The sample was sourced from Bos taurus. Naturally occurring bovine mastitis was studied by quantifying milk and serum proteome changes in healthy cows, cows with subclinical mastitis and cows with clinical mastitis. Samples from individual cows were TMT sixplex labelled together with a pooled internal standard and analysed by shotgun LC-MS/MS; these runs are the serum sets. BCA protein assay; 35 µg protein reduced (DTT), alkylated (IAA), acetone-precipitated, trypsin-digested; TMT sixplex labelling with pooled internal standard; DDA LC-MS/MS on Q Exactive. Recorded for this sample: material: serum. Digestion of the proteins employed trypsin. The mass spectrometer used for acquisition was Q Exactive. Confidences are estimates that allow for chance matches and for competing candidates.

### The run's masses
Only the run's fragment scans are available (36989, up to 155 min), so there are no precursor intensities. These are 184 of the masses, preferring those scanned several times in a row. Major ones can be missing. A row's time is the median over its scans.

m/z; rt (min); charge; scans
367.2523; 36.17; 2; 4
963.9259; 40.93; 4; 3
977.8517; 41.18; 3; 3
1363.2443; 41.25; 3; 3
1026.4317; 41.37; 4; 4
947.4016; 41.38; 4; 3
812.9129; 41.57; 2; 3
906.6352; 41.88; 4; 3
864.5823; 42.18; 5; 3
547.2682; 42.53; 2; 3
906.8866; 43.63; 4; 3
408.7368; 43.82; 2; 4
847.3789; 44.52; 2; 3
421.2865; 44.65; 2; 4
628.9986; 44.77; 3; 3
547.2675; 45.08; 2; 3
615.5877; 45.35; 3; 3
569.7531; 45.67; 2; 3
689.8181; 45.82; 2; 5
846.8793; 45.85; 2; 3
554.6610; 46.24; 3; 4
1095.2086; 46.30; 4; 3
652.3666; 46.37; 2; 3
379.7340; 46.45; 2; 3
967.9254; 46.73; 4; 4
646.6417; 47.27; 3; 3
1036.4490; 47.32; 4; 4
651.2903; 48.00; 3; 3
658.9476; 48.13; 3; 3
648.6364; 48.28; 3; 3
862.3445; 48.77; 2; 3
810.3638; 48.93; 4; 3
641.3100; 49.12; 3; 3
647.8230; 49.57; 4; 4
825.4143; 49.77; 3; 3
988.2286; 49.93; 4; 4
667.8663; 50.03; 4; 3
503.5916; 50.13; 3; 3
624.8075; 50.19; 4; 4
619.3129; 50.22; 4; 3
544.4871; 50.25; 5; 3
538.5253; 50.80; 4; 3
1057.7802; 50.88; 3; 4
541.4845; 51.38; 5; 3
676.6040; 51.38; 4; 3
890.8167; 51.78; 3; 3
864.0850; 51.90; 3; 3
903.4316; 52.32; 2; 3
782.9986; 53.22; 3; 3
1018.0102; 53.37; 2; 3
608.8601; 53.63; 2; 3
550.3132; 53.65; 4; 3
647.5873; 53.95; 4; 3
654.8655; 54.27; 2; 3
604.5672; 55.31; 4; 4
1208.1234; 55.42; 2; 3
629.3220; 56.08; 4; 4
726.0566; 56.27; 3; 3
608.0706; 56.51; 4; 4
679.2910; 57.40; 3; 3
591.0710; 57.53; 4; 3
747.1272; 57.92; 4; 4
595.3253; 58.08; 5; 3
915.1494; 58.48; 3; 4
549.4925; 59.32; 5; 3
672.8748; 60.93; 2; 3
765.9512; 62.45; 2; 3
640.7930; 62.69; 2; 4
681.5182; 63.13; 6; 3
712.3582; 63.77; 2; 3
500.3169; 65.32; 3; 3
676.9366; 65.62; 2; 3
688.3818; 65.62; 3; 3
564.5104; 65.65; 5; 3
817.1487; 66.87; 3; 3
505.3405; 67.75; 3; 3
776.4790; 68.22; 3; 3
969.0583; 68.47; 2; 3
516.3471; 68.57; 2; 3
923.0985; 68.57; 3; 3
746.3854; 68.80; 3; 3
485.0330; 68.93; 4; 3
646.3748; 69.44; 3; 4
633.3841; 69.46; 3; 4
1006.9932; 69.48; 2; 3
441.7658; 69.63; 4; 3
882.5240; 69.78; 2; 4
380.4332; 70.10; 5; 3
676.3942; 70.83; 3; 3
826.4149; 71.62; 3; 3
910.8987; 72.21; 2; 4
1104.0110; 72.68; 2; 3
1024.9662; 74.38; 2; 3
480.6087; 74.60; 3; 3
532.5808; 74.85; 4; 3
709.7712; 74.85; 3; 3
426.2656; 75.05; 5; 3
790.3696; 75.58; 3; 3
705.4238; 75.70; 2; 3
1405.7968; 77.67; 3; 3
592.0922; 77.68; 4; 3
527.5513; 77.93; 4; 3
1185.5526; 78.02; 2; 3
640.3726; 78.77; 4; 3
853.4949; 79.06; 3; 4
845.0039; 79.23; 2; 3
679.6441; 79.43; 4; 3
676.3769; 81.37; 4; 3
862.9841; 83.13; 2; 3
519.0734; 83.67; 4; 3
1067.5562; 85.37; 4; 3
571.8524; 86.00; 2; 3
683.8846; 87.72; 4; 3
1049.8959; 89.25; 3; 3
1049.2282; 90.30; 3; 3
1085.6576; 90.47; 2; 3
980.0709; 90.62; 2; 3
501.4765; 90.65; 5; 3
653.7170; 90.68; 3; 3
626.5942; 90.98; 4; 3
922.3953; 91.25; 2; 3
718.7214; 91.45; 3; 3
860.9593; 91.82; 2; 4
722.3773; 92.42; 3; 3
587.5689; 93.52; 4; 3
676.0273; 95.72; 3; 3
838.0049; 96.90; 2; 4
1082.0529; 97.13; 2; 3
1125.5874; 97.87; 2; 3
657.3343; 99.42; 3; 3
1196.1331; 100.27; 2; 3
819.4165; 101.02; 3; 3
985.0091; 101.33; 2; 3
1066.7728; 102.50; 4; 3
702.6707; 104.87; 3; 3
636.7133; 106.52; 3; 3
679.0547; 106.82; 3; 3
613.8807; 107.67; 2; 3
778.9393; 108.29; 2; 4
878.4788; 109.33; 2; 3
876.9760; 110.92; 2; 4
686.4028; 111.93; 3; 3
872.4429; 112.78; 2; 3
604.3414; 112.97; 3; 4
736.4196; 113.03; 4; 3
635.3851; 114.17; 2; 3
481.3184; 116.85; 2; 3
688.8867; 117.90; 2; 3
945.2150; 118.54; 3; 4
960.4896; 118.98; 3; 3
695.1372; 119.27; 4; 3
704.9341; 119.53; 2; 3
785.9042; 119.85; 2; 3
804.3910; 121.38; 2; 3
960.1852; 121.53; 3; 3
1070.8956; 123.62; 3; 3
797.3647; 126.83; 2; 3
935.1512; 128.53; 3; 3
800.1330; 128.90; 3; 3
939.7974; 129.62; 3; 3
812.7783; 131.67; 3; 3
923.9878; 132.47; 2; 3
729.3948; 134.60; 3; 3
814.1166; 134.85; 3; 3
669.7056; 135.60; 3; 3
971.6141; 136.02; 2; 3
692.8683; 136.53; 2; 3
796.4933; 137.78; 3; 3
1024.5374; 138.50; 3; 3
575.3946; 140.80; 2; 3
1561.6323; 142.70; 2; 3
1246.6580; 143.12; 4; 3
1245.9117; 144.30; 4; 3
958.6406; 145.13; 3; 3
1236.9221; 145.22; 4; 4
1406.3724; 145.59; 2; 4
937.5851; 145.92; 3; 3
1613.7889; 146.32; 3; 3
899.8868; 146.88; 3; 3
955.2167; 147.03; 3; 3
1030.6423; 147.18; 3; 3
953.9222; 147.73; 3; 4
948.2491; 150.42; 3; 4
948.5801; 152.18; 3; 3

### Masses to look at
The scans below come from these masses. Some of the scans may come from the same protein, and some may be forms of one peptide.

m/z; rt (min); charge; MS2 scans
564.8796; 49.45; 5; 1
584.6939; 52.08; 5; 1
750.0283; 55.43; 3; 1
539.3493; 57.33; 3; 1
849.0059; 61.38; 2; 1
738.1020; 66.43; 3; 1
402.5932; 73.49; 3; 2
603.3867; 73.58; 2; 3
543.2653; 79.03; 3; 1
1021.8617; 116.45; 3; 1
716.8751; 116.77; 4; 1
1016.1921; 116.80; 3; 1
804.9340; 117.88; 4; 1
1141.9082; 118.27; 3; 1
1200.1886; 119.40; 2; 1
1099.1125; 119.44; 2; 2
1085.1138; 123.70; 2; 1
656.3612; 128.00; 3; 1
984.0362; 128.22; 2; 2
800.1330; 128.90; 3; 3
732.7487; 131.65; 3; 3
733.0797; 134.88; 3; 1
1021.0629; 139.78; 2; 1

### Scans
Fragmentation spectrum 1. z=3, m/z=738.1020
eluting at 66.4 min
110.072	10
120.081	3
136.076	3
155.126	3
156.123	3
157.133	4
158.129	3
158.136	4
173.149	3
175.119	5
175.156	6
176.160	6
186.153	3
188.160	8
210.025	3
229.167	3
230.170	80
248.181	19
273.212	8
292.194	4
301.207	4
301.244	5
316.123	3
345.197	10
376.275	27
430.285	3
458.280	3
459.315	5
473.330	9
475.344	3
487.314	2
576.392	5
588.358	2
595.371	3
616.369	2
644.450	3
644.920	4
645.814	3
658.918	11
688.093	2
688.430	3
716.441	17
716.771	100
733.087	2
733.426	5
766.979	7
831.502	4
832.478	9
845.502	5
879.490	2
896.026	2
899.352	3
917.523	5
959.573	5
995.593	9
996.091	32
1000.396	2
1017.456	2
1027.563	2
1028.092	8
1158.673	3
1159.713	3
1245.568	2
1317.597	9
Fragment annotation:
| m/z | ion |
|---|---|
| 376.28 | y1 |
| 644.45 | b2 |
| 959.57 | b4 |
| 658.92 | b5(2+) |
| 845.50 | b8(2+) |
| 459.32 | y2-CH4SO |
| 588.36 | y3-CH4SO |
| 832.48 | y5-CH4SO |
| 716.77 | precursor-CH4SO(3+) |
| 120.08 | imm F |
| 230.17 | cleaved tag |
Candidate peptides:
- (+229.16)-GK(+229.16)WEK(+229.16)PFEM(+15.99)K(+229.16) (prob. 90%)

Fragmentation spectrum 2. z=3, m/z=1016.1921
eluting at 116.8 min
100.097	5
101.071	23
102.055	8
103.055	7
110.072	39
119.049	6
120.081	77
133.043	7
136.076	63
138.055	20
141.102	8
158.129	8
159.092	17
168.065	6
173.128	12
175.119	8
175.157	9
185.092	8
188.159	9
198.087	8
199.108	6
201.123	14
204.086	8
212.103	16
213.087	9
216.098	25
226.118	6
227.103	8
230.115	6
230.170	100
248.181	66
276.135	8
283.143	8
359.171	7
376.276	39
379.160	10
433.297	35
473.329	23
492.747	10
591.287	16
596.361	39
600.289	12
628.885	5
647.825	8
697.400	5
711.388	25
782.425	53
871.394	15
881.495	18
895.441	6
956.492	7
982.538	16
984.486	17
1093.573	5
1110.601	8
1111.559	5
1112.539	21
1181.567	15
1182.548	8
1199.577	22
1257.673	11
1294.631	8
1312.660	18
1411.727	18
Fragment annotation:
| m/z | ion |
|---|---|
| 376.28 | y1 |
| 433.30 | y2 |
| 596.36 | y3 |
| 711.39 | y4 |
| 782.43 | y5 |
| 881.50 | y6 |
| 982.54 | y7 |
| 1110.60 | y8 |
| 1257.67 | y9 |
| 871.39 | b6 |
| 984.49 | b7 |
| 1112.54 | b8 |
| 1199.58 | b9 |
| 1312.66 | b10 |
| 1411.73 | b11 |
| 1093.57 | y8-NH3 |
| 1181.57 | b9-H2O |
| 1182.55 | b9-NH3 |
| 956.49 | a7 |
| 173.13 | internal SL-CO |
| 198.09 | internal QS-H2O |
| 201.12 | internal SL |
| 212.10 | internal QT-H2O |
| 216.10 | internal QS |
| 230.12 | internal QT |
| 276.14 | internal FQ |
| 379.16 | internal SQY |
| 101.07 | imm Q |
| 102.06 | imm E |
| 120.08 | imm F |
| 136.08 | imm Y |
| 230.17 | cleaved tag |
Candidate peptides:
- (+229.16)-QAEESN(-17.03)LQSLVSQYFQTVADYGK(+229.16) (prob. 25%)
- (+229.16)-Q(-17.03)AEESNLQSLVSQYFQTVADYGK(+229.16) (prob. 10%)
The peaks do not settle the modification site.

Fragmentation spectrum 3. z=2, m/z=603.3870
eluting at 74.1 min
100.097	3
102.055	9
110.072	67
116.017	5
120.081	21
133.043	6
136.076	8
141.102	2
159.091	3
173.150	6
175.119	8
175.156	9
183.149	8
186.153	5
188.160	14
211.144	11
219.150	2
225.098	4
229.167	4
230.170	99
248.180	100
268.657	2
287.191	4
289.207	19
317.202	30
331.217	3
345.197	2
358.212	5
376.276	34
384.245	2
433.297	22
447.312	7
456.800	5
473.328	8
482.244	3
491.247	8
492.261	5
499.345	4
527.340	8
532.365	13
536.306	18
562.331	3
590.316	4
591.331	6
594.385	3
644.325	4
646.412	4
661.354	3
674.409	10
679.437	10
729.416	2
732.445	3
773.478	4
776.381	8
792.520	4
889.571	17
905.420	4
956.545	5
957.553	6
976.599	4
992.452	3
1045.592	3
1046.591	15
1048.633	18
Fragment annotation:
| m/z | ion |
|---|---|
| 376.28 | y1 |
| 433.30 | y2 |
| 532.37 | y3 |
| 679.44 | y4 |
| 792.52 | y5 |
| 889.57 | y6 |
| 317.20 | b1 |
| 527.34 | b3 |
| 674.41 | b4 |
| 773.48 | b5 |
| 289.21 | a1 |
| 499.35 | a3 |
| 646.41 | a4 |
| 594.39 | precursor-H2O(2+) |
| 358.21 | internal PLF |
| 120.08 | imm F |
| 230.17 | cleaved tag |
Candidate peptides:
- (+229.16)-SPLFVGK(+229.16) (prob. 99%)

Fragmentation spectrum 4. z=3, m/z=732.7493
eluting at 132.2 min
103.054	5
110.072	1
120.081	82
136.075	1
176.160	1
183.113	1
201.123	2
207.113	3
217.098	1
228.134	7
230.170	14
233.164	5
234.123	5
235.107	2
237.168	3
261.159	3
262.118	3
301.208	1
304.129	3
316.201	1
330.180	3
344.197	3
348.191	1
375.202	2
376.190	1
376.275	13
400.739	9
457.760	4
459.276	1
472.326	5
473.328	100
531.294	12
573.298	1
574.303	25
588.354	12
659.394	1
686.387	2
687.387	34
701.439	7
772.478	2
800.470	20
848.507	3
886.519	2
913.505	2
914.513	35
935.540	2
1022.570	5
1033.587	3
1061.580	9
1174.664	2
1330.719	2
Fragment annotation:
| m/z | ion |
|---|---|
| 376.28 | y1 |
| 473.33 | y2 |
| 237.17 | y2(2+) |
| 588.35 | y3 |
| 701.44 | y4 |
| 848.51 | y5 |
| 935.54 | y6 |
| 1022.57 | y7 |
| 301.21 | b1 |
| 459.28 | b3 |
| 574.30 | b4 |
| 687.39 | b5 |
| 800.47 | b6 |
| 914.51 | b7 |
| 1061.58 | b8 |
| 1174.66 | b9 |
| 1330.72 | b11-H2O |
| 659.39 | a5 |
| 772.48 | a6 |
| 886.52 | a7 |
| 1033.59 | a8 |
| 183.11 | internal LS-H2O |
| 201.12 | internal LS |
| 207.11 | internal SF-CO |
| 217.10 | internal SF-H2O |
| 228.13 | internal LN |
| 233.16 | internal FL-CO |
| 234.12 | internal NF-CO |
| 235.11 | internal SF |
| 261.16 | internal FL |
| 262.12 | internal NF |
| 330.18 | internal FLS-H2O |
| 348.19 | internal FLS |
| 375.20 | internal LNF |
| 120.08 | imm F |
| 230.17 | cleaved tag |
Candidate peptides:
- (+229.16)-AGTDLLNFLSSFIDPK(+229.16) (prob. 99%)

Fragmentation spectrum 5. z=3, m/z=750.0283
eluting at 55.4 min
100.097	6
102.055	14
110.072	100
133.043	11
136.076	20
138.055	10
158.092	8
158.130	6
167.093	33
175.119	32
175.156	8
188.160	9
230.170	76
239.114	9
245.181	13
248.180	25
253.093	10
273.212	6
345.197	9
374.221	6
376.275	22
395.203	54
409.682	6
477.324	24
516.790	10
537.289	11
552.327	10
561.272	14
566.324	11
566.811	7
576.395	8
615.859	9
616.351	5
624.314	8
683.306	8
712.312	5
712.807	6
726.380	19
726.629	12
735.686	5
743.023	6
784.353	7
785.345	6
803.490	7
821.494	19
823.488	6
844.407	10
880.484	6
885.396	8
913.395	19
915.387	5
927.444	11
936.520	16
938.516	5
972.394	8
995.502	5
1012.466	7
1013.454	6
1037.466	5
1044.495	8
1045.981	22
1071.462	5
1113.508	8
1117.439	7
Fragment annotation:
| m/z | ion |
|---|---|
| 175.12 | y1 |
| 395.20 | y3 |
| 1117.44 | y9 |
| 844.41 | y12(2+) |
| 345.20 | b1 |
| 561.27 | b3 |
| 516.79 | b5(2+) |
| 566.32 | b6(2+) |
| 615.86 | b7(2+) |
| 927.44 | b12(2+) |
| 158.09 | y1-NH3 |
| 133.04 | imm C(cam) |
| 136.08 | imm Y |
| 230.17 | cleaved tag |
Candidate peptides:
- (+229.16)-DTDNK(+229.16)VVC(+57.02)SC(+57.02)TDGYR (prob. 99%)

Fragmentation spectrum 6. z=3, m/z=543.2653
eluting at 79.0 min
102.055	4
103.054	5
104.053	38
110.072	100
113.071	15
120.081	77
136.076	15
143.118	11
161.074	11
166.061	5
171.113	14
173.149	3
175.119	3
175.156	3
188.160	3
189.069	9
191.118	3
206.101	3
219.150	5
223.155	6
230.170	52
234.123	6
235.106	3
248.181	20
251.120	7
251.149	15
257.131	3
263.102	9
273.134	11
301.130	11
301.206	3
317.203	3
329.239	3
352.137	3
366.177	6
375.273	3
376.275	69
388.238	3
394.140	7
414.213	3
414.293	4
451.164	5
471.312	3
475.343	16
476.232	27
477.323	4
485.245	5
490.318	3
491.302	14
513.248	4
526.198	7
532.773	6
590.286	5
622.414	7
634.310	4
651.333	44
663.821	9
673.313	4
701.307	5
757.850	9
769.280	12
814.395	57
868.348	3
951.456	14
Fragment annotation:
| m/z | ion |
|---|---|
| 376.28 | y1 |
| 491.30 | y2 |
| 651.33 | y3 |
| 951.46 | y5 |
| 476.23 | y5(2+) |
| 532.77 | y6(2+) |
| 590.29 | y7(2+) |
| 663.82 | y8(2+) |
| 757.85 | y10(2+) |
| 171.11 | b2 |
| 814.40 | b7 |
| 634.31 | y3-NH3 |
| 143.12 | a2 |
| 161.07 | internal GM-CO |
| 189.07 | internal GM |
| 223.16 | internal LH-CO |
| 235.11 | internal FD-CO |
| 251.15 | internal LH |
| 263.10 | internal FD |
| 273.13 | internal HY-CO |
| 301.13 | internal HY |
| 366.18 | internal DLH |
| 394.14 | internal MFD |
| 414.21 | internal LHY |
| 451.16 | internal GMFD |
| 513.25 | internal FDLH |
| 104.05 | imm M |
| 110.07 | imm H |
| 120.08 | imm F |
| 136.08 | imm Y |
| 230.17 | cleaved tag |
Candidate peptides:
- LGMFDLHYC(+57.02)DK(+229.16) (prob. 99%)

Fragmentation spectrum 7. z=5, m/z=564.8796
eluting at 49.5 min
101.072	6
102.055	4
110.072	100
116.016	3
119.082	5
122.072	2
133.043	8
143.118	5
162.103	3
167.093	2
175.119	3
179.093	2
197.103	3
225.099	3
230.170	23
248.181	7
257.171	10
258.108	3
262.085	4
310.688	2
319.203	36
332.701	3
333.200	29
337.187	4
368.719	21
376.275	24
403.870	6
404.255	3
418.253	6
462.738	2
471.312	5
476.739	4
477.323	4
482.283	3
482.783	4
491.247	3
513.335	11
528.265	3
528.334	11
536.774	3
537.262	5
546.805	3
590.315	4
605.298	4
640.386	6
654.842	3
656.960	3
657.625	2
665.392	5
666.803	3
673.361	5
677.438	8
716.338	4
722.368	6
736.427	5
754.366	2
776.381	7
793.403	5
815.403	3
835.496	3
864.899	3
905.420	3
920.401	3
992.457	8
Fragment annotation:
| m/z | ion |
|---|---|
| 376.28 | y1 |
| 513.34 | y2 |
| 257.17 | y2(2+) |
| 673.36 | y3 |
| 337.19 | y3(2+) |
| 536.77 | y7(2+) |
| 605.30 | y8(2+) |
| 403.87 | y8(3+) |
| 864.90 | y13(2+) |
| 471.31 | b2 |
| 528.33 | b3 |
| 665.39 | b4 |
| 333.20 | b4(2+) |
| 736.43 | b5 |
| 368.72 | b5(2+) |
| 835.50 | b6 |
| 418.25 | b6(2+) |
| 482.28 | b7(2+) |
| 546.81 | b8(2+) |
| 654.84 | b10(2+) |
| 528.27 | y7-NH3(2+) |
| 920.40 | y14-H2O(2+) |
| 754.37 | b12-NH3(2+) |
| 197.10 | internal SH-CO |
| 225.10 | internal SH |
| 258.11 | internal QE |
| 101.07 | imm Q |
| 102.06 | imm E |
| 110.07 | imm H |
| 133.04 | imm C(cam) |
| 230.17 | cleaved tag |
Candidate peptides:
- (+229.16)-LQGHAVQETDDTSHQEAAC(+57.02)HK(+229.16) (prob. 99%)

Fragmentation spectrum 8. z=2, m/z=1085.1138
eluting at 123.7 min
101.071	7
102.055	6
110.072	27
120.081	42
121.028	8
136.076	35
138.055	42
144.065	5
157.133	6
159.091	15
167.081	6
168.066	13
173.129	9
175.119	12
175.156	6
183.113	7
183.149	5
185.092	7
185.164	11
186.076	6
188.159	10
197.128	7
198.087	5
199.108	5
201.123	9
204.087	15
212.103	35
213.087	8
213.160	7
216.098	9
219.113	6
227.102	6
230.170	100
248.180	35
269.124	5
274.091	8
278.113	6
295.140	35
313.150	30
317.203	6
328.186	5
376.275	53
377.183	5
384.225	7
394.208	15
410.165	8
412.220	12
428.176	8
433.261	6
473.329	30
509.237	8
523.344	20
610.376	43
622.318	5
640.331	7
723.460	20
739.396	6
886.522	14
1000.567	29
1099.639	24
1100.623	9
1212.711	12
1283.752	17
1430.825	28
Fragment annotation:
| m/z | ion |
|---|---|
| 376.28 | y1 |
| 523.34 | y2 |
| 610.38 | y3 |
| 723.46 | y4 |
| 886.52 | y5 |
| 1000.57 | y6 |
| 1099.64 | y7 |
| 1212.71 | y8 |
| 1283.75 | y9 |
| 1430.83 | y10 |
| 213.16 | b2 |
| 328.19 | b3 |
| 640.33 | b6 |
| 739.40 | b7 |
| 622.32 | b6-H2O |
| 185.16 | a2 |
| 295.14 | internal PNT-H2O |
| 313.15 | internal PNT |
| 377.18 | internal VNY |
| 412.22 | internal PNTV |
| 428.18 | internal DPNT |
| 120.08 | imm F |
| 136.08 | imm Y |
| 230.17 | cleaved tag |
Candidate peptides:
- VLDPNTVFALVNYISFK(+229.16) (prob. 99%)

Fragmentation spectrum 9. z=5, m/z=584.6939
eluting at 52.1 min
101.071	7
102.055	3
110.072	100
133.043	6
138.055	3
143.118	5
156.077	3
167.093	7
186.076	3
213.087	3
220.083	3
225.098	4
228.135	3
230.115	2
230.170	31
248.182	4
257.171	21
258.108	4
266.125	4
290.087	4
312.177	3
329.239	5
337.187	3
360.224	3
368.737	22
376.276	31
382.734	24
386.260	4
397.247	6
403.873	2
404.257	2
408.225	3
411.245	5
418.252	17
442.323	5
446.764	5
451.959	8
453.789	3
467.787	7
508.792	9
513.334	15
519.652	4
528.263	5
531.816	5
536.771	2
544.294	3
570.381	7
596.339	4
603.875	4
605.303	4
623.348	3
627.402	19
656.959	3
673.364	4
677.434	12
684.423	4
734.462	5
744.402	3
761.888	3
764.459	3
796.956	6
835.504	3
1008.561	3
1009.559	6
Against scan 7, the neutral mass is about 99.07 Da heavier. The peaks in common include scan 7's y1, y2, y2(2+), y3, y3(2+), y7(2+), y8(2+) and y8(3+). Shifted by that mass, divided by the ion's charge: that scan's b2 to 570.38 (b3 here), b3 to 627.40 (b4 here), b4 to 764.46 (b5 here), b4(2+) to 382.73 (b5(2+) here), b5 to 835.50 (b6 here).
Fragment annotation:
| m/z | ion |
|---|---|
| 376.28 | y1 |
| 513.33 | y2 |
| 257.17 | y2(2+) |
| 673.36 | y3 |
| 337.19 | y3(2+) |
| 744.40 | y4 |
| 408.23 | y5(2+) |
| 536.77 | y7(2+) |
| 605.30 | y8(2+) |
| 403.87 | y8(3+) |
| 329.24 | b1 |
| 442.32 | b2 |
| 570.38 | b3 |
| 627.40 | b4 |
| 764.46 | b5 |
| 382.73 | b5(2+) |
| 835.50 | b6 |
| 418.25 | b6(2+) |
| 467.79 | b7(2+) |
| 531.82 | b8(2+) |
| 596.34 | b9(2+) |
| 761.89 | b12(2+) |
| 528.26 | y7-NH3(2+) |
| 225.10 | internal SH |
| 228.14 | internal VQ |
| 230.12 | internal QE-CO |
| 258.11 | internal QE |
| 266.13 | internal HQ |
| 101.07 | imm Q |
| 102.06 | imm E |
| 110.07 | imm H |
| 133.04 | imm C(cam) |
| 230.17 | cleaved tag |
Candidate peptides:
- (+229.16)-VLQGHAVQETDDTSHQEAAC(+57.02)HK(+229.16) (prob. 99%)

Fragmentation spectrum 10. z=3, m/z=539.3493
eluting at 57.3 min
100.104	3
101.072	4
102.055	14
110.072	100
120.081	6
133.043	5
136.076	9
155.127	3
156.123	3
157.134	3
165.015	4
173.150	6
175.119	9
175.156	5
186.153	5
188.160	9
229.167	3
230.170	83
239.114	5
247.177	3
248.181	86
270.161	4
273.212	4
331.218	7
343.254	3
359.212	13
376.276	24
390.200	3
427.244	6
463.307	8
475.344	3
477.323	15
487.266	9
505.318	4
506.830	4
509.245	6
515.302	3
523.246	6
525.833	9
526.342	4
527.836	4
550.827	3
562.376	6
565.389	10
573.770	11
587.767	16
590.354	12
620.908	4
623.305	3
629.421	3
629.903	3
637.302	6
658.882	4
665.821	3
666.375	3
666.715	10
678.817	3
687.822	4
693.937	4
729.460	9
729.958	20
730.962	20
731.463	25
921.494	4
Fragment annotation:
| m/z | ion |
|---|---|
| 376.28 | y1 |
| 463.31 | y2 |
| 562.38 | y3 |
| 565.39 | y6(2+) |
| 629.42 | y7(2+) |
| 359.21 | b1 |
| 487.27 | b2 |
| 527.84 | b5(2+) |
| 620.91 | y7-NH3(2+) |
| 331.22 | a1 |
| 101.07 | imm Q |
| 102.06 | imm E |
| 230.17 | cleaved tag |
Candidate peptides:
- (+229.16)-EQPLK(+229.16)VSK(+229.16) (prob. 75%)

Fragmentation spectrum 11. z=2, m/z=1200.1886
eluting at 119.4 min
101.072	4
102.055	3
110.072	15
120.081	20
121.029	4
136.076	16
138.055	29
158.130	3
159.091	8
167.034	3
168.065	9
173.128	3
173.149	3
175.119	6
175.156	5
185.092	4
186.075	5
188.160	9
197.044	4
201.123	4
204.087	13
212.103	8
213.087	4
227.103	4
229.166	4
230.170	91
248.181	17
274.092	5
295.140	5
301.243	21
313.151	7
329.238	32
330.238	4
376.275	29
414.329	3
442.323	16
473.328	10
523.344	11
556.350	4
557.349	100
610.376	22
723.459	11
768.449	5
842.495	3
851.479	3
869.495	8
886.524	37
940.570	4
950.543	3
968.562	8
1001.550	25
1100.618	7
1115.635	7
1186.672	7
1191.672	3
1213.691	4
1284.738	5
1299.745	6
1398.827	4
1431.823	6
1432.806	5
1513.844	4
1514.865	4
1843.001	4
Against scan 8, the neutral mass is about 230.15 Da heavier. The peaks in common include that scan's y1, y2, y3, y4 and y5.
Fragment annotation:
| m/z | ion |
|---|---|
| 376.28 | y1 |
| 523.34 | y2 |
| 610.38 | y3 |
| 723.46 | y4 |
| 886.52 | y5 |
| 1001.55 | y6 |
| 1100.62 | y7 |
| 1284.74 | y9 |
| 329.24 | b1 |
| 442.32 | b2 |
| 557.35 | b3 |
| 768.45 | b5 |
| 869.50 | b6 |
| 968.56 | b7 |
| 1115.64 | b8 |
| 1186.67 | b9 |
| 1299.75 | b10 |
| 1398.83 | b11 |
| 1513.84 | b12 |
| 851.48 | b6-H2O |
| 950.54 | b7-H2O |
| 301.24 | a1 |
| 414.33 | a2 |
| 940.57 | a7 |
| 1191.67 | precursor-NH3(2+) |
| 173.13 | internal TV-CO |
| 185.09 | internal DP-CO |
| 201.12 | internal TV |
| 212.10 | internal PN |
| 213.09 | internal DP |
| 295.14 | internal PNT-H2O |
| 313.15 | internal PNT |
| 120.08 | imm F |
| 136.08 | imm Y |
| 230.17 | cleaved tag |
Candidate peptides:
- (+229.16)-VLDPNTVFALVN(+0.98)YISFK(+229.16) (prob. 99%)

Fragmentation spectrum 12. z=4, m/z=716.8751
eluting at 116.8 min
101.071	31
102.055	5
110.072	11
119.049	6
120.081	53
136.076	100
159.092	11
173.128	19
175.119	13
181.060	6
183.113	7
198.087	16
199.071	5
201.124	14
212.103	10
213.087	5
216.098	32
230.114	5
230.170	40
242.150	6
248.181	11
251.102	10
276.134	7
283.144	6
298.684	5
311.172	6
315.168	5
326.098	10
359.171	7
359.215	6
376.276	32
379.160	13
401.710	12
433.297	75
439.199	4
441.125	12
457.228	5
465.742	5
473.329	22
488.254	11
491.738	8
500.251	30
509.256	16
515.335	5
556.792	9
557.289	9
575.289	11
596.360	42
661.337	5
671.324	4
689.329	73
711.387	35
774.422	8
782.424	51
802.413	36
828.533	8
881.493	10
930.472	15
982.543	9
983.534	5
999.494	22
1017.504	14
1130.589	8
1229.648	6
Fragment annotation:
| m/z | ion |
|---|---|
| 376.28 | y1 |
| 433.30 | y2 |
| 596.36 | y3 |
| 298.68 | y3(2+) |
| 711.39 | y4 |
| 782.42 | y5 |
| 881.49 | y6 |
| 982.54 | y7 |
| 359.22 | b1 |
| 488.25 | b2 |
| 575.29 | b3 |
| 689.33 | b4 |
| 802.41 | b5 |
| 930.47 | b6 |
| 1017.50 | b7 |
| 1130.59 | b8 |
| 1229.65 | b9 |
| 671.32 | b4-H2O |
| 999.49 | b7-H2O |
| 661.34 | a4 |
| 774.42 | a5 |
| 173.13 | internal SL-CO |
| 183.11 | internal SL-H2O |
| 198.09 | internal QS-H2O |
| 201.12 | internal SL |
| 212.10 | internal QT-H2O |
| 216.10 | internal QS |
| 230.11 | internal QT |
| 242.15 | internal LQ |
| 276.13 | internal FQ |
| 315.17 | internal SNL |
| 379.16 | internal SQY |
| 439.20 | internal QYF |
| 101.07 | imm Q |
| 102.06 | imm E |
| 120.08 | imm F |
| 136.08 | imm Y |
| 230.17 | cleaved tag |
Candidate peptides:
- (+229.16)-EESNLQSLVSQYFQTVADYGK(+229.16) (prob. 99%)

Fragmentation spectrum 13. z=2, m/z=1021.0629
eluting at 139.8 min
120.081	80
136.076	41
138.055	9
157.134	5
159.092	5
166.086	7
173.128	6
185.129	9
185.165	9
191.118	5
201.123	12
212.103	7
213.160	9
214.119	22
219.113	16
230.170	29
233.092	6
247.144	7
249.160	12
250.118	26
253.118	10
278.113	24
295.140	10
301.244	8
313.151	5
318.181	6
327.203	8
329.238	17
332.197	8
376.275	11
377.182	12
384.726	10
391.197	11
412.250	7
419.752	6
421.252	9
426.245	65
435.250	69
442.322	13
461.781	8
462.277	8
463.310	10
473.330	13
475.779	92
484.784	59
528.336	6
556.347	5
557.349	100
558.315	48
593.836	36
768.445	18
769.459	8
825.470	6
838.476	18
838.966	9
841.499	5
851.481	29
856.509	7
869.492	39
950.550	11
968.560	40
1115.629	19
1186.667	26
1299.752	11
Compared with scan 11, the neutral mass is about 358.25 Da lighter. The peaks in common include that scan's b2, b3, b5, b6, b7, b8, b9 and b10.
Fragment annotation:
| m/z | ion |
|---|---|
| 166.09 | y1 |
| 253.12 | y2 |
| 329.24 | b1 |
| 442.32 | b2 |
| 557.35 | b3 |
| 768.45 | b5 |
| 869.49 | b6 |
| 968.56 | b7 |
| 1115.63 | b8 |
| 1186.67 | b9 |
| 1299.75 | b10 |
| 851.48 | b6-H2O |
| 950.55 | b7-H2O |
| 301.24 | a1 |
| 841.50 | a6 |
| 295.14 | internal PNT-H2O |
| 313.15 | internal PNT |
| 318.18 | internal VFA |
| 327.20 | internal LVN |
| 332.20 | internal FAL |
| 377.18 | internal VNY |
| 391.20 | internal NYI |
| 120.08 | imm F |
| 136.08 | imm Y |
| 230.17 | cleaved tag |
Candidate peptides:
- (+229.16)-VLDPNTVFALVNYISF (prob. 99%)

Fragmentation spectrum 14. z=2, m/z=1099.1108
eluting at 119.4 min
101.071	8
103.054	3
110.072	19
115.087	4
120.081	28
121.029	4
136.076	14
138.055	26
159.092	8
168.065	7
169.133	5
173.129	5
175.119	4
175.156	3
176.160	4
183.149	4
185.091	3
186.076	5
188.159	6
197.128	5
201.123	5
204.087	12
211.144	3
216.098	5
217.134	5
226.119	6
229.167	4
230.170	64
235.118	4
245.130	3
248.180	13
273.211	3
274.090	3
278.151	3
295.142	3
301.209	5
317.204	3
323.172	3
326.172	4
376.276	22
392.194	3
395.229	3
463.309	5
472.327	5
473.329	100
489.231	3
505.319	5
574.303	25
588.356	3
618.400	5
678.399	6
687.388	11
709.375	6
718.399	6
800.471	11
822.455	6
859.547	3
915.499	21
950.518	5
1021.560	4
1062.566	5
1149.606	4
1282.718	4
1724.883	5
Relative to scan 4, the neutral mass is about 0.98 Da heavier. The peaks in common include scan 4's b1, b4, b5, b6, y1, y2 and y3. Moved by the same mass: that scan's b7 to 915.50, b8 to 1062.57.
Fragment annotation:
| m/z | ion |
|---|---|
| 376.28 | y1 |
| 473.33 | y2 |
| 588.36 | y3 |
| 1282.72 | y9 |
| 301.21 | b1 |
| 574.30 | b4 |
| 687.39 | b5 |
| 800.47 | b6 |
| 915.50 | b7 |
| 1062.57 | b8 |
| 1724.88 | b14 |
| 273.21 | a1 |
| 173.13 | internal LS-CO |
| 201.12 | internal LS |
| 326.17 | internal IDP |
| 120.08 | imm F |
| 230.17 | cleaved tag |
Candidate peptides:
- (+229.16)-AGTDLLN(+0.98)FLSSFIDPK(+229.16) (prob. 99%)

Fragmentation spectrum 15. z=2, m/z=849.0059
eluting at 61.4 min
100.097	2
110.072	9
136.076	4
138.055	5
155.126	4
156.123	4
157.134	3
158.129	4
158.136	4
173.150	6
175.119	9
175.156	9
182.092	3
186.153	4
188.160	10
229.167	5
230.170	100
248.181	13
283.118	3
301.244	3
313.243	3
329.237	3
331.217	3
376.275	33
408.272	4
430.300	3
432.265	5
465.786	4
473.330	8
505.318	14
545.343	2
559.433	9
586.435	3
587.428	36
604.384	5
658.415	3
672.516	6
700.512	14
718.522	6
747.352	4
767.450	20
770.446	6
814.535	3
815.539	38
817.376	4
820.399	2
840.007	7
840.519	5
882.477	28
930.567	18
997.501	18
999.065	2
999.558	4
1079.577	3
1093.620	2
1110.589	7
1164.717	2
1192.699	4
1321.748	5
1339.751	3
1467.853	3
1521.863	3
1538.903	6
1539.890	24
Fragment annotation:
| m/z | ion |
|---|---|
| 376.28 | y1 |
| 505.32 | y2 |
| 604.38 | y3 |
| 767.45 | y4 |
| 882.48 | y5 |
| 997.50 | y6 |
| 1110.59 | y7 |
| 587.43 | b1 |
| 700.51 | b2 |
| 815.54 | b3 |
| 930.57 | b4 |
| 465.79 | b4(2+) |
| 1093.62 | b5 |
| 1192.70 | b6 |
| 1321.75 | b7 |
| 559.43 | a1 |
| 672.52 | a2 |
| 840.01 | precursor-H2O(2+) |
| 136.08 | imm Y |
| 230.17 | cleaved tag |
Candidate peptides:
- (+229.16)-K(+229.16)IN(+0.98)DYVEK(+229.16) (prob. 99%)

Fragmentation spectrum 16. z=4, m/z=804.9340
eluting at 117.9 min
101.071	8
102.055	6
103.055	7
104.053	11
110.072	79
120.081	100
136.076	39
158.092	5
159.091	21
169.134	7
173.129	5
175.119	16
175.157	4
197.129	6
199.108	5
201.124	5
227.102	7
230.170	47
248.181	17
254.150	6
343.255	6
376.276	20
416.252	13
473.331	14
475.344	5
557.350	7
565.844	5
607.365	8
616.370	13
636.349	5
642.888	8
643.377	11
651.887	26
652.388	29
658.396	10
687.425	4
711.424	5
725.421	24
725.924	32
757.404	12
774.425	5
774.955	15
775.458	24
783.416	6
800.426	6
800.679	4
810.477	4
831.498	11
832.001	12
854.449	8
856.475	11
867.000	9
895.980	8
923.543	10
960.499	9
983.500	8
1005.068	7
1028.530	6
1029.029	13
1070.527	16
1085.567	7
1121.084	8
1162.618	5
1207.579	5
Fragment annotation:
| m/z | ion |
|---|---|
| 175.12 | y1 |
| 636.35 | y5 |
| 783.42 | y6 |
| 854.45 | y7 |
| 983.50 | y8 |
| 1070.53 | y9 |
| 1207.58 | y10 |
| 343.26 | b1 |
| 557.35 | b3 |
| 658.40 | b4 |
| 1162.62 | b8 |
| 867.00 | b11(2+) |
| 923.54 | b12(2+) |
| 1005.07 | b13(2+) |
| 158.09 | y1-NH3 |
| 800.43 | precursor-NH3(4+) |
| 102.06 | imm E |
| 110.07 | imm H |
| 120.08 | imm F |
| 136.08 | imm Y |
| 230.17 | cleaved tag |
| 800.68 | precursor-NH3(4+)+i |
Candidate peptides:
- (+229.16)-LVDTFLEDVK(+229.16)NLYHSEAFSINFR as its M+1 isotope (prob. 99%)

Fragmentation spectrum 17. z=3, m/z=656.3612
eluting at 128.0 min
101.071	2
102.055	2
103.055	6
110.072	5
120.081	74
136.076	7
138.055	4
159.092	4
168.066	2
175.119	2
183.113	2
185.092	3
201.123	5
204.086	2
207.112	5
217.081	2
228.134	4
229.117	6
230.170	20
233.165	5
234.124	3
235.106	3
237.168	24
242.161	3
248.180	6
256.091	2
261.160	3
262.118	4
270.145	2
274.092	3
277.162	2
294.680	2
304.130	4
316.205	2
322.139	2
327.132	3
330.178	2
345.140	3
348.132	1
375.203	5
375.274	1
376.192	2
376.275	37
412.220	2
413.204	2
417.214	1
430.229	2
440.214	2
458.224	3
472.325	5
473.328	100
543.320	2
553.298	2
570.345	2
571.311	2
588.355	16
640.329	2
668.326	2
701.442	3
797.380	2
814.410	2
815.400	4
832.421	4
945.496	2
Against scan 4, this peptide measures about 229.16 Da lighter. Shared peaks include scan 4's y1, y2, y2(2+), y3 and y4. Shifted by that mass: scan 4's b4 to 345.14, b5 to 458.22, b6 to 571.31, b8 to 832.42, b9 to 945.50.
Fragment annotation:
| m/z | ion |
|---|---|
| 376.28 | y1 |
| 473.33 | y2 |
| 237.17 | y2(2+) |
| 588.36 | y3 |
| 294.68 | y3(2+) |
| 701.44 | y4 |
| 345.14 | b4 |
| 458.22 | b5 |
| 571.31 | b6 |
| 832.42 | b8 |
| 945.50 | b9 |
| 570.35 | y3-H2O |
| 327.13 | b4-H2O |
| 440.21 | b5-H2O |
| 553.30 | b6-H2O |
| 668.33 | b7-NH3 |
| 814.41 | b8-H2O |
| 815.40 | b8-NH3 |
| 101.07 | a2 |
| 430.23 | a5 |
| 183.11 | internal LS-H2O |
| 201.12 | internal LS |
| 207.11 | internal SF-CO |
| 217.08 | internal TD |
| 228.13 | internal LN |
| 229.12 | internal DL |
| 233.17 | internal FL-CO |
| 234.12 | internal NF-CO |
| 235.11 | internal SF |
| 261.16 | internal FL |
| 262.12 | internal NF |
| 304.13 | internal SSF-H2O |
| 322.14 | internal SSF |
| 375.20 | internal LNF |
| 120.08 | imm F |
| 230.17 | cleaved tag |
Candidate peptides:
- AGTDLLNFLSSFIDPK(+229.16) (prob. 99%)

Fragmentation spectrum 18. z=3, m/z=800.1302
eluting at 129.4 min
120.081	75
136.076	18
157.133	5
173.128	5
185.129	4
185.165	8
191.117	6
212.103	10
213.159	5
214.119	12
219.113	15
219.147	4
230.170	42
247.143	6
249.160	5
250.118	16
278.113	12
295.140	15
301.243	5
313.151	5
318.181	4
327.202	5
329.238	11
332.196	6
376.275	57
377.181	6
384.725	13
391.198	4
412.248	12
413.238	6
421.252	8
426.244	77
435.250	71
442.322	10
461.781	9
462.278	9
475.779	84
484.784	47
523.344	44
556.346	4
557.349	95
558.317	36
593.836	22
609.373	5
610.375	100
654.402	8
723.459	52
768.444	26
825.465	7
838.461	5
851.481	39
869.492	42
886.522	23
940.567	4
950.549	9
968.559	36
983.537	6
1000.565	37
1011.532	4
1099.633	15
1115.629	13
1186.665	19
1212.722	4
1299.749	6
Against scan 8, the neutral mass is about 229.16 Da heavier. Recurring here: scan 8's y1, y2, y3, y4, y5, y6, y7 and y8. Moved by the same mass: scan 8's b2 to 442.32, b3 to 557.35, b6 to 869.49, b7 to 968.56.
Fragment annotation:
| m/z | ion |
|---|---|
| 376.28 | y1 |
| 523.34 | y2 |
| 610.38 | y3 |
| 723.46 | y4 |
| 886.52 | y5 |
| 1000.57 | y6 |
| 1099.63 | y7 |
| 1212.72 | y8 |
| 329.24 | b1 |
| 442.32 | b2 |
| 557.35 | b3 |
| 654.40 | b4 |
| 768.44 | b5 |
| 869.49 | b6 |
| 968.56 | b7 |
| 1115.63 | b8 |
| 1186.67 | b9 |
| 1299.75 | b10 |
| 435.25 | y5-NH3(2+) |
| 983.54 | y6-NH3 |
| 851.48 | b6-H2O |
| 950.55 | b7-H2O |
| 301.24 | a1 |
| 940.57 | a7 |
| 157.13 | internal AL-CO |
| 185.13 | internal AL |
| 185.17 | internal LV-CO |
| 191.12 | internal FA-CO |
| 212.10 | internal PN |
| 213.16 | internal LV |
| 214.12 | internal VN |
| 219.11 | internal FA |
| 219.15 | internal VF-CO |
| 247.14 | internal VF |
| 250.12 | internal NY-CO |
| 278.11 | internal NY |
| 295.14 | internal PNT-H2O |
| 313.15 | internal PNT |
| 318.18 | internal VFA |
| 327.20 | internal LVN |
| 332.20 | internal FAL |
| 377.18 | internal VNY |
| 391.20 | internal NYI |
| 120.08 | imm F |
| 136.08 | imm Y |
| 230.17 | cleaved tag |
Candidate peptides:
- (+229.16)-VLDPNTVFALVNYISFK(+229.16) (prob. 99%)

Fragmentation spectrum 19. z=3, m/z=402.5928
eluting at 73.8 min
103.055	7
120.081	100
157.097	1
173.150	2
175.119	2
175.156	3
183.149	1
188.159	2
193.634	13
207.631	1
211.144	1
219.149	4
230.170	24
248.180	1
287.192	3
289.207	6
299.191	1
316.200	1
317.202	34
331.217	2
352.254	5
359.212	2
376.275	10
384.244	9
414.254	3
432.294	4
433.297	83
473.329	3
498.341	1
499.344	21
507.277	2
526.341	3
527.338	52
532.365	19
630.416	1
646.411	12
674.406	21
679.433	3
Same neutral mass as scan 3, in a different charge state and at about the same time. The peaks in common include that scan's b1, b3, b4, y1, y2, y3 and y4.
Fragment annotation:
| m/z | ion |
|---|---|
| 376.28 | y1 |
| 433.30 | y2 |
| 532.37 | y3 |
| 679.43 | y4 |
| 317.20 | b1 |
| 414.25 | b2 |
| 527.34 | b3 |
| 674.41 | b4 |
| 289.21 | a1 |
| 499.34 | a3 |
| 646.41 | a4 |
| 157.10 | internal VG |
| 183.15 | internal PL-CO |
| 211.14 | internal PL |
| 120.08 | imm F |
| 230.17 | cleaved tag |
Candidate peptides:
- (+229.16)-SPLFVGK(+229.16) (prob. 99%)

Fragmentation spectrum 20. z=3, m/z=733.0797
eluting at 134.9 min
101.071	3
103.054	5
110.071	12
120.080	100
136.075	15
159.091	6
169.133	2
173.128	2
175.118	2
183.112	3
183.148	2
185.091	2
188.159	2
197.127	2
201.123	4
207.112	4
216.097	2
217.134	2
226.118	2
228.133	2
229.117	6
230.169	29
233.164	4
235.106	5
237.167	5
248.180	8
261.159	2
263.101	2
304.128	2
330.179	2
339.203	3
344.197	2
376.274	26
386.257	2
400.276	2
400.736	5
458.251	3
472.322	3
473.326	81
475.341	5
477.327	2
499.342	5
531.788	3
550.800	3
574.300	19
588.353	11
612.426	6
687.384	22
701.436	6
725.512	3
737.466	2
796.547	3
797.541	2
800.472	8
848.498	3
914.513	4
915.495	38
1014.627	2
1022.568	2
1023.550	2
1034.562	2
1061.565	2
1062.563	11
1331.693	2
The same neutral mass as scan 14, in a different charge state, but 16 min later. Shared peaks include scan 14's b4, b5, b6, b7, b8, y1, y2 and y3.
Fragment annotation:
| m/z | ion |
|---|---|
| 376.27 | y1 |
| 473.33 | y2 |
| 237.17 | y2(2+) |
| 588.35 | y3 |
| 701.44 | y4 |
| 848.50 | y5 |
| 1022.57 | y7 |
| 574.30 | b4 |
| 687.38 | b5 |
| 800.47 | b6 |
| 915.50 | b7 |
| 1062.56 | b8 |
| 1331.69 | b11-H2O |
| 1034.56 | a8 |
| 173.13 | internal LS-CO |
| 183.11 | internal LS-H2O |
| 201.12 | internal LS |
| 207.11 | internal SF-CO |
| 229.12 | internal DL |
| 233.16 | internal FL-CO |
| 235.11 | internal SF |
| 261.16 | internal FL |
| 263.10 | internal N(+0.98)F |
| 120.08 | imm F |
| 230.17 | cleaved tag |
Candidate peptides:
- (+229.16)-AGTDLLN(+0.98)FLSSFIDPK(+229.16) (prob. 99%)

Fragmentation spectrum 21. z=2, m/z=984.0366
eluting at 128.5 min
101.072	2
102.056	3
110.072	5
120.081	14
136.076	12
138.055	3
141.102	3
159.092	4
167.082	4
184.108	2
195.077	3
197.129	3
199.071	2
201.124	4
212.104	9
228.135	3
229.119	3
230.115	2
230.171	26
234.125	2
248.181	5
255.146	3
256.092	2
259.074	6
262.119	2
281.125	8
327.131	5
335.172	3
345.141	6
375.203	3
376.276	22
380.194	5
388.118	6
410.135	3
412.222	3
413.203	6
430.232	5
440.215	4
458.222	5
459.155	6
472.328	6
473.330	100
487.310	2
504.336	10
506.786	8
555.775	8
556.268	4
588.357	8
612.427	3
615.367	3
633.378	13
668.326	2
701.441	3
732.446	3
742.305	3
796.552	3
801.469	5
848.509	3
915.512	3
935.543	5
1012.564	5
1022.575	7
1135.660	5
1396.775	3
Same neutral mass as scan 17, in a different charge state and at about the same time. Recurring here: scan 17's b4, b5, y1, y2, y3 and y4.
Fragment annotation:
| m/z | ion |
|---|---|
| 376.28 | y1 |
| 473.33 | y2 |
| 588.36 | y3 |
| 701.44 | y4 |
| 848.51 | y5 |
| 935.54 | y6 |
| 1022.58 | y7 |
| 1135.66 | y8 |
| 1396.78 | y10 |
| 230.12 | b3 |
| 345.14 | b4 |
| 458.22 | b5 |
| 212.10 | b3-H2O |
| 327.13 | b4-H2O |
| 440.22 | b5-H2O |
| 668.33 | b7-NH3 |
| 101.07 | a2 |
| 430.23 | a5 |
| 201.12 | internal LS |
| 228.14 | internal LN |
| 229.12 | internal DL |
| 234.13 | internal NF-CO |
| 262.12 | internal NF |
| 375.20 | internal LNF |
| 120.08 | imm F |
| 230.17 | cleaved tag |
Candidate peptides:
- AGTDLLNFLSSFIDPK(+229.16) (prob. 99%)

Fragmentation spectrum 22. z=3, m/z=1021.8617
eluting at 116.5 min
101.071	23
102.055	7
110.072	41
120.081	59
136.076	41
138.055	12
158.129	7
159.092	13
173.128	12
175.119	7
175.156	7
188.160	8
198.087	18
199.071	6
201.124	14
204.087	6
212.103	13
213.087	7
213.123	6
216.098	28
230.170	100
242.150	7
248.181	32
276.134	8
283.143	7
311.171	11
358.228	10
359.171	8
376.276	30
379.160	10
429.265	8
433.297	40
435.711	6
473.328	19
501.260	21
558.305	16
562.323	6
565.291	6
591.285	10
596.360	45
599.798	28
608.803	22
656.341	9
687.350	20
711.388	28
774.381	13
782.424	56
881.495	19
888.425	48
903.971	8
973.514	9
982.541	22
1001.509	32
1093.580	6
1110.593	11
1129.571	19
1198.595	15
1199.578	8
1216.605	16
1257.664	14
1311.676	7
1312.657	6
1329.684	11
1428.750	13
Compared with scan 12, the neutral mass is about 199.09 Da heavier. The peaks in common include scan 12's y1, y2, y3, y4, y5, y6 and y7. Moved by the same mass: that scan's b1 to 558.31 (b3 here), b2 to 687.35 (b4 here), b3 to 774.38 (b5 here), b4 to 888.43 (b6 here), b5 to 1001.51 (b7 here).
Fragment annotation:
| m/z | ion |
|---|---|
| 376.28 | y1 |
| 433.30 | y2 |
| 596.36 | y3 |
| 711.39 | y4 |
| 782.42 | y5 |
| 881.50 | y6 |
| 982.54 | y7 |
| 1110.59 | y8 |
| 1257.66 | y9 |
| 358.23 | b1 |
| 429.27 | b2 |
| 558.31 | b3 |
| 687.35 | b4 |
| 774.38 | b5 |
| 888.43 | b6 |
| 1001.51 | b7 |
| 1129.57 | b8 |
| 1216.61 | b9 |
| 1329.68 | b10 |
| 1428.75 | b11 |
| 1093.58 | y8-NH3 |
| 1198.60 | b9-H2O |
| 1199.58 | b9-NH3 |
| 1311.68 | b10-H2O |
| 1312.66 | b10-NH3 |
| 973.51 | a7 |
| 173.13 | internal SL-CO |
| 198.09 | internal QS-H2O |
| 201.12 | internal SL |
| 216.10 | internal QS |
| 242.15 | internal LQ |
| 276.13 | internal FQ |
| 379.16 | internal SQY |
| 101.07 | imm Q |
| 102.06 | imm E |
| 120.08 | imm F |
| 136.08 | imm Y |
| 230.17 | cleaved tag |
Candidate peptides:
- (+229.16)-QAEESNLQSLVSQYFQTVADYGK(+229.16) (prob. 99%)

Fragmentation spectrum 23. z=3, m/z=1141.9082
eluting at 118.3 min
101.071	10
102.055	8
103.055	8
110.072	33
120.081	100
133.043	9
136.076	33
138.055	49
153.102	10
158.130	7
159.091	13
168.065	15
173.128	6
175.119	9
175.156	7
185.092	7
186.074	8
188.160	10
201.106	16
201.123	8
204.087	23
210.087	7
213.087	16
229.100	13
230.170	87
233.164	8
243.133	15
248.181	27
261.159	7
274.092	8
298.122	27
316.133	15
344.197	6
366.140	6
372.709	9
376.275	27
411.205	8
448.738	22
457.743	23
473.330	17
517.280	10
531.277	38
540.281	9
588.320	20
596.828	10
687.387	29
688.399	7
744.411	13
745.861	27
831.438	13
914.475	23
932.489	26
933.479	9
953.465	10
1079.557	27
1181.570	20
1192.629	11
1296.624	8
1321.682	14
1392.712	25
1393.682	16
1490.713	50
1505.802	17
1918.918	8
Fragment annotation:
| m/z | ion |
|---|---|
| 953.47 | y7 |
| 1181.57 | y9 |
| 1296.62 | y10 |
| 1490.71 | y12 |
| 745.86 | y12(2+) |
| 1918.92 | y16 |
| 517.28 | b3 |
| 588.32 | b4 |
| 687.39 | b5 |
| 744.41 | b6 |
| 831.44 | b7 |
| 932.49 | b8 |
| 1079.56 | b9 |
| 1192.63 | b10 |
| 1321.68 | b11 |
| 1392.71 | b12 |
| 1505.80 | b13 |
| 914.48 | b8-H2O |
| 298.12 | internal PMS-H2O |
| 316.13 | internal PMS |
| 102.06 | imm E |
| 120.08 | imm F |
| 133.04 | imm C(cam) |
| 230.17 | cleaved tag |
Candidate peptides:
- (+229.16)-GTEAVGSTFLEAIPMSLPPDVEFNRPFLC(+57.02) (prob. 99%)

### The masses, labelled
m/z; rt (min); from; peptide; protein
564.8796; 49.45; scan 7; (+229.16)-LQGHAVQETDDTSHQEAAC(+57.02)HK(+229.16); SERPINA1
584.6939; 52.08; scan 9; (+229.16)-VLQGHAVQETDDTSHQEAAC(+57.02)HK(+229.16); SERPINA1
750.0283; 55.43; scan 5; (+229.16)-DTDNK(+229.16)VVC(+57.02)SC(+57.02)TDGYR; F9
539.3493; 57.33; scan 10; (+229.16)-EQPLK(+229.16)VSK(+229.16) (uncertain); SERPINA1, if the peptide is right
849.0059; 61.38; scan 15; (+229.16)-K(+229.16)IN(+0.98)DYVEK(+229.16); SERPINA1
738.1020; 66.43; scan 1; (+229.16)-GK(+229.16)WEK(+229.16)PFEM(+15.99)K(+229.16); SERPINA1
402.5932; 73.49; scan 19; (+229.16)-SPLFVGK(+229.16); SERPINA1
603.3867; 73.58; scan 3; (+229.16)-SPLFVGK(+229.16); SERPINA1
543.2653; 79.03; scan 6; LGMFDLHYC(+57.02)DK(+229.16); SERPINA1
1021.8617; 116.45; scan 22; (+229.16)-QAEESNLQSLVSQYFQTVADYGK(+229.16); APOA2
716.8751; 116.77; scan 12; (+229.16)-EESNLQSLVSQYFQTVADYGK(+229.16); APOA2
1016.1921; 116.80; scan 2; (+229.16)-QAEESN(-17.03)LQSLVSQYFQTVADYGK(+229.16) (only a guess); APOA2, if the peptide is right
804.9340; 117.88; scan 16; (+229.16)-LVDTFLEDVK(+229.16)NLYHSEAFSINFR as its M+1 isotope; SERPINA1
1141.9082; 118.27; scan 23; (+229.16)-GTEAVGSTFLEAIPMSLPPDVEFNRPFLC(+57.02); SERPINA1
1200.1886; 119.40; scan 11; (+229.16)-VLDPNTVFALVN(+0.98)YISFK(+229.16); SERPINA1
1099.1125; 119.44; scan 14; (+229.16)-AGTDLLN(+0.98)FLSSFIDPK(+229.16); APOA2
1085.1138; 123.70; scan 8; VLDPNTVFALVNYISFK(+229.16); SERPINA1
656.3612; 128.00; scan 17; AGTDLLNFLSSFIDPK(+229.16); APOA2
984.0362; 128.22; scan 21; AGTDLLNFLSSFIDPK(+229.16); APOA2
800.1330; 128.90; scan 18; (+229.16)-VLDPNTVFALVNYISFK(+229.16); SERPINA1
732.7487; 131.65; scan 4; (+229.16)-AGTDLLNFLSSFIDPK(+229.16); APOA2
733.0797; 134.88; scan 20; (+229.16)-AGTDLLN(+0.98)FLSSFIDPK(+229.16); APOA2
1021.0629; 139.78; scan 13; (+229.16)-VLDPNTVFALVNYISF; SERPINA1

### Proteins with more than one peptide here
- Scans 1, 3, 6, 7, 8, 9, 11, 13, 15, 16, 18, 19 and 23: 10 peptides of Alpha-1-antiproteinase (SERPINA1, P34955). These scans cover residues 26-47, 148-170, 178-185, 197-223, 246-256, 366-394 and 403-409 of its 416 residues. Scan 10 may belong here too.
- Scans 4, 12, 14, 17, 20, 21 and 22: 3 peptides of Apolipoprotein A-II (APOA2, P81644). These scans cover residues 24-46 and 79-94 of its 100 residues. Scan 2 may belong here too.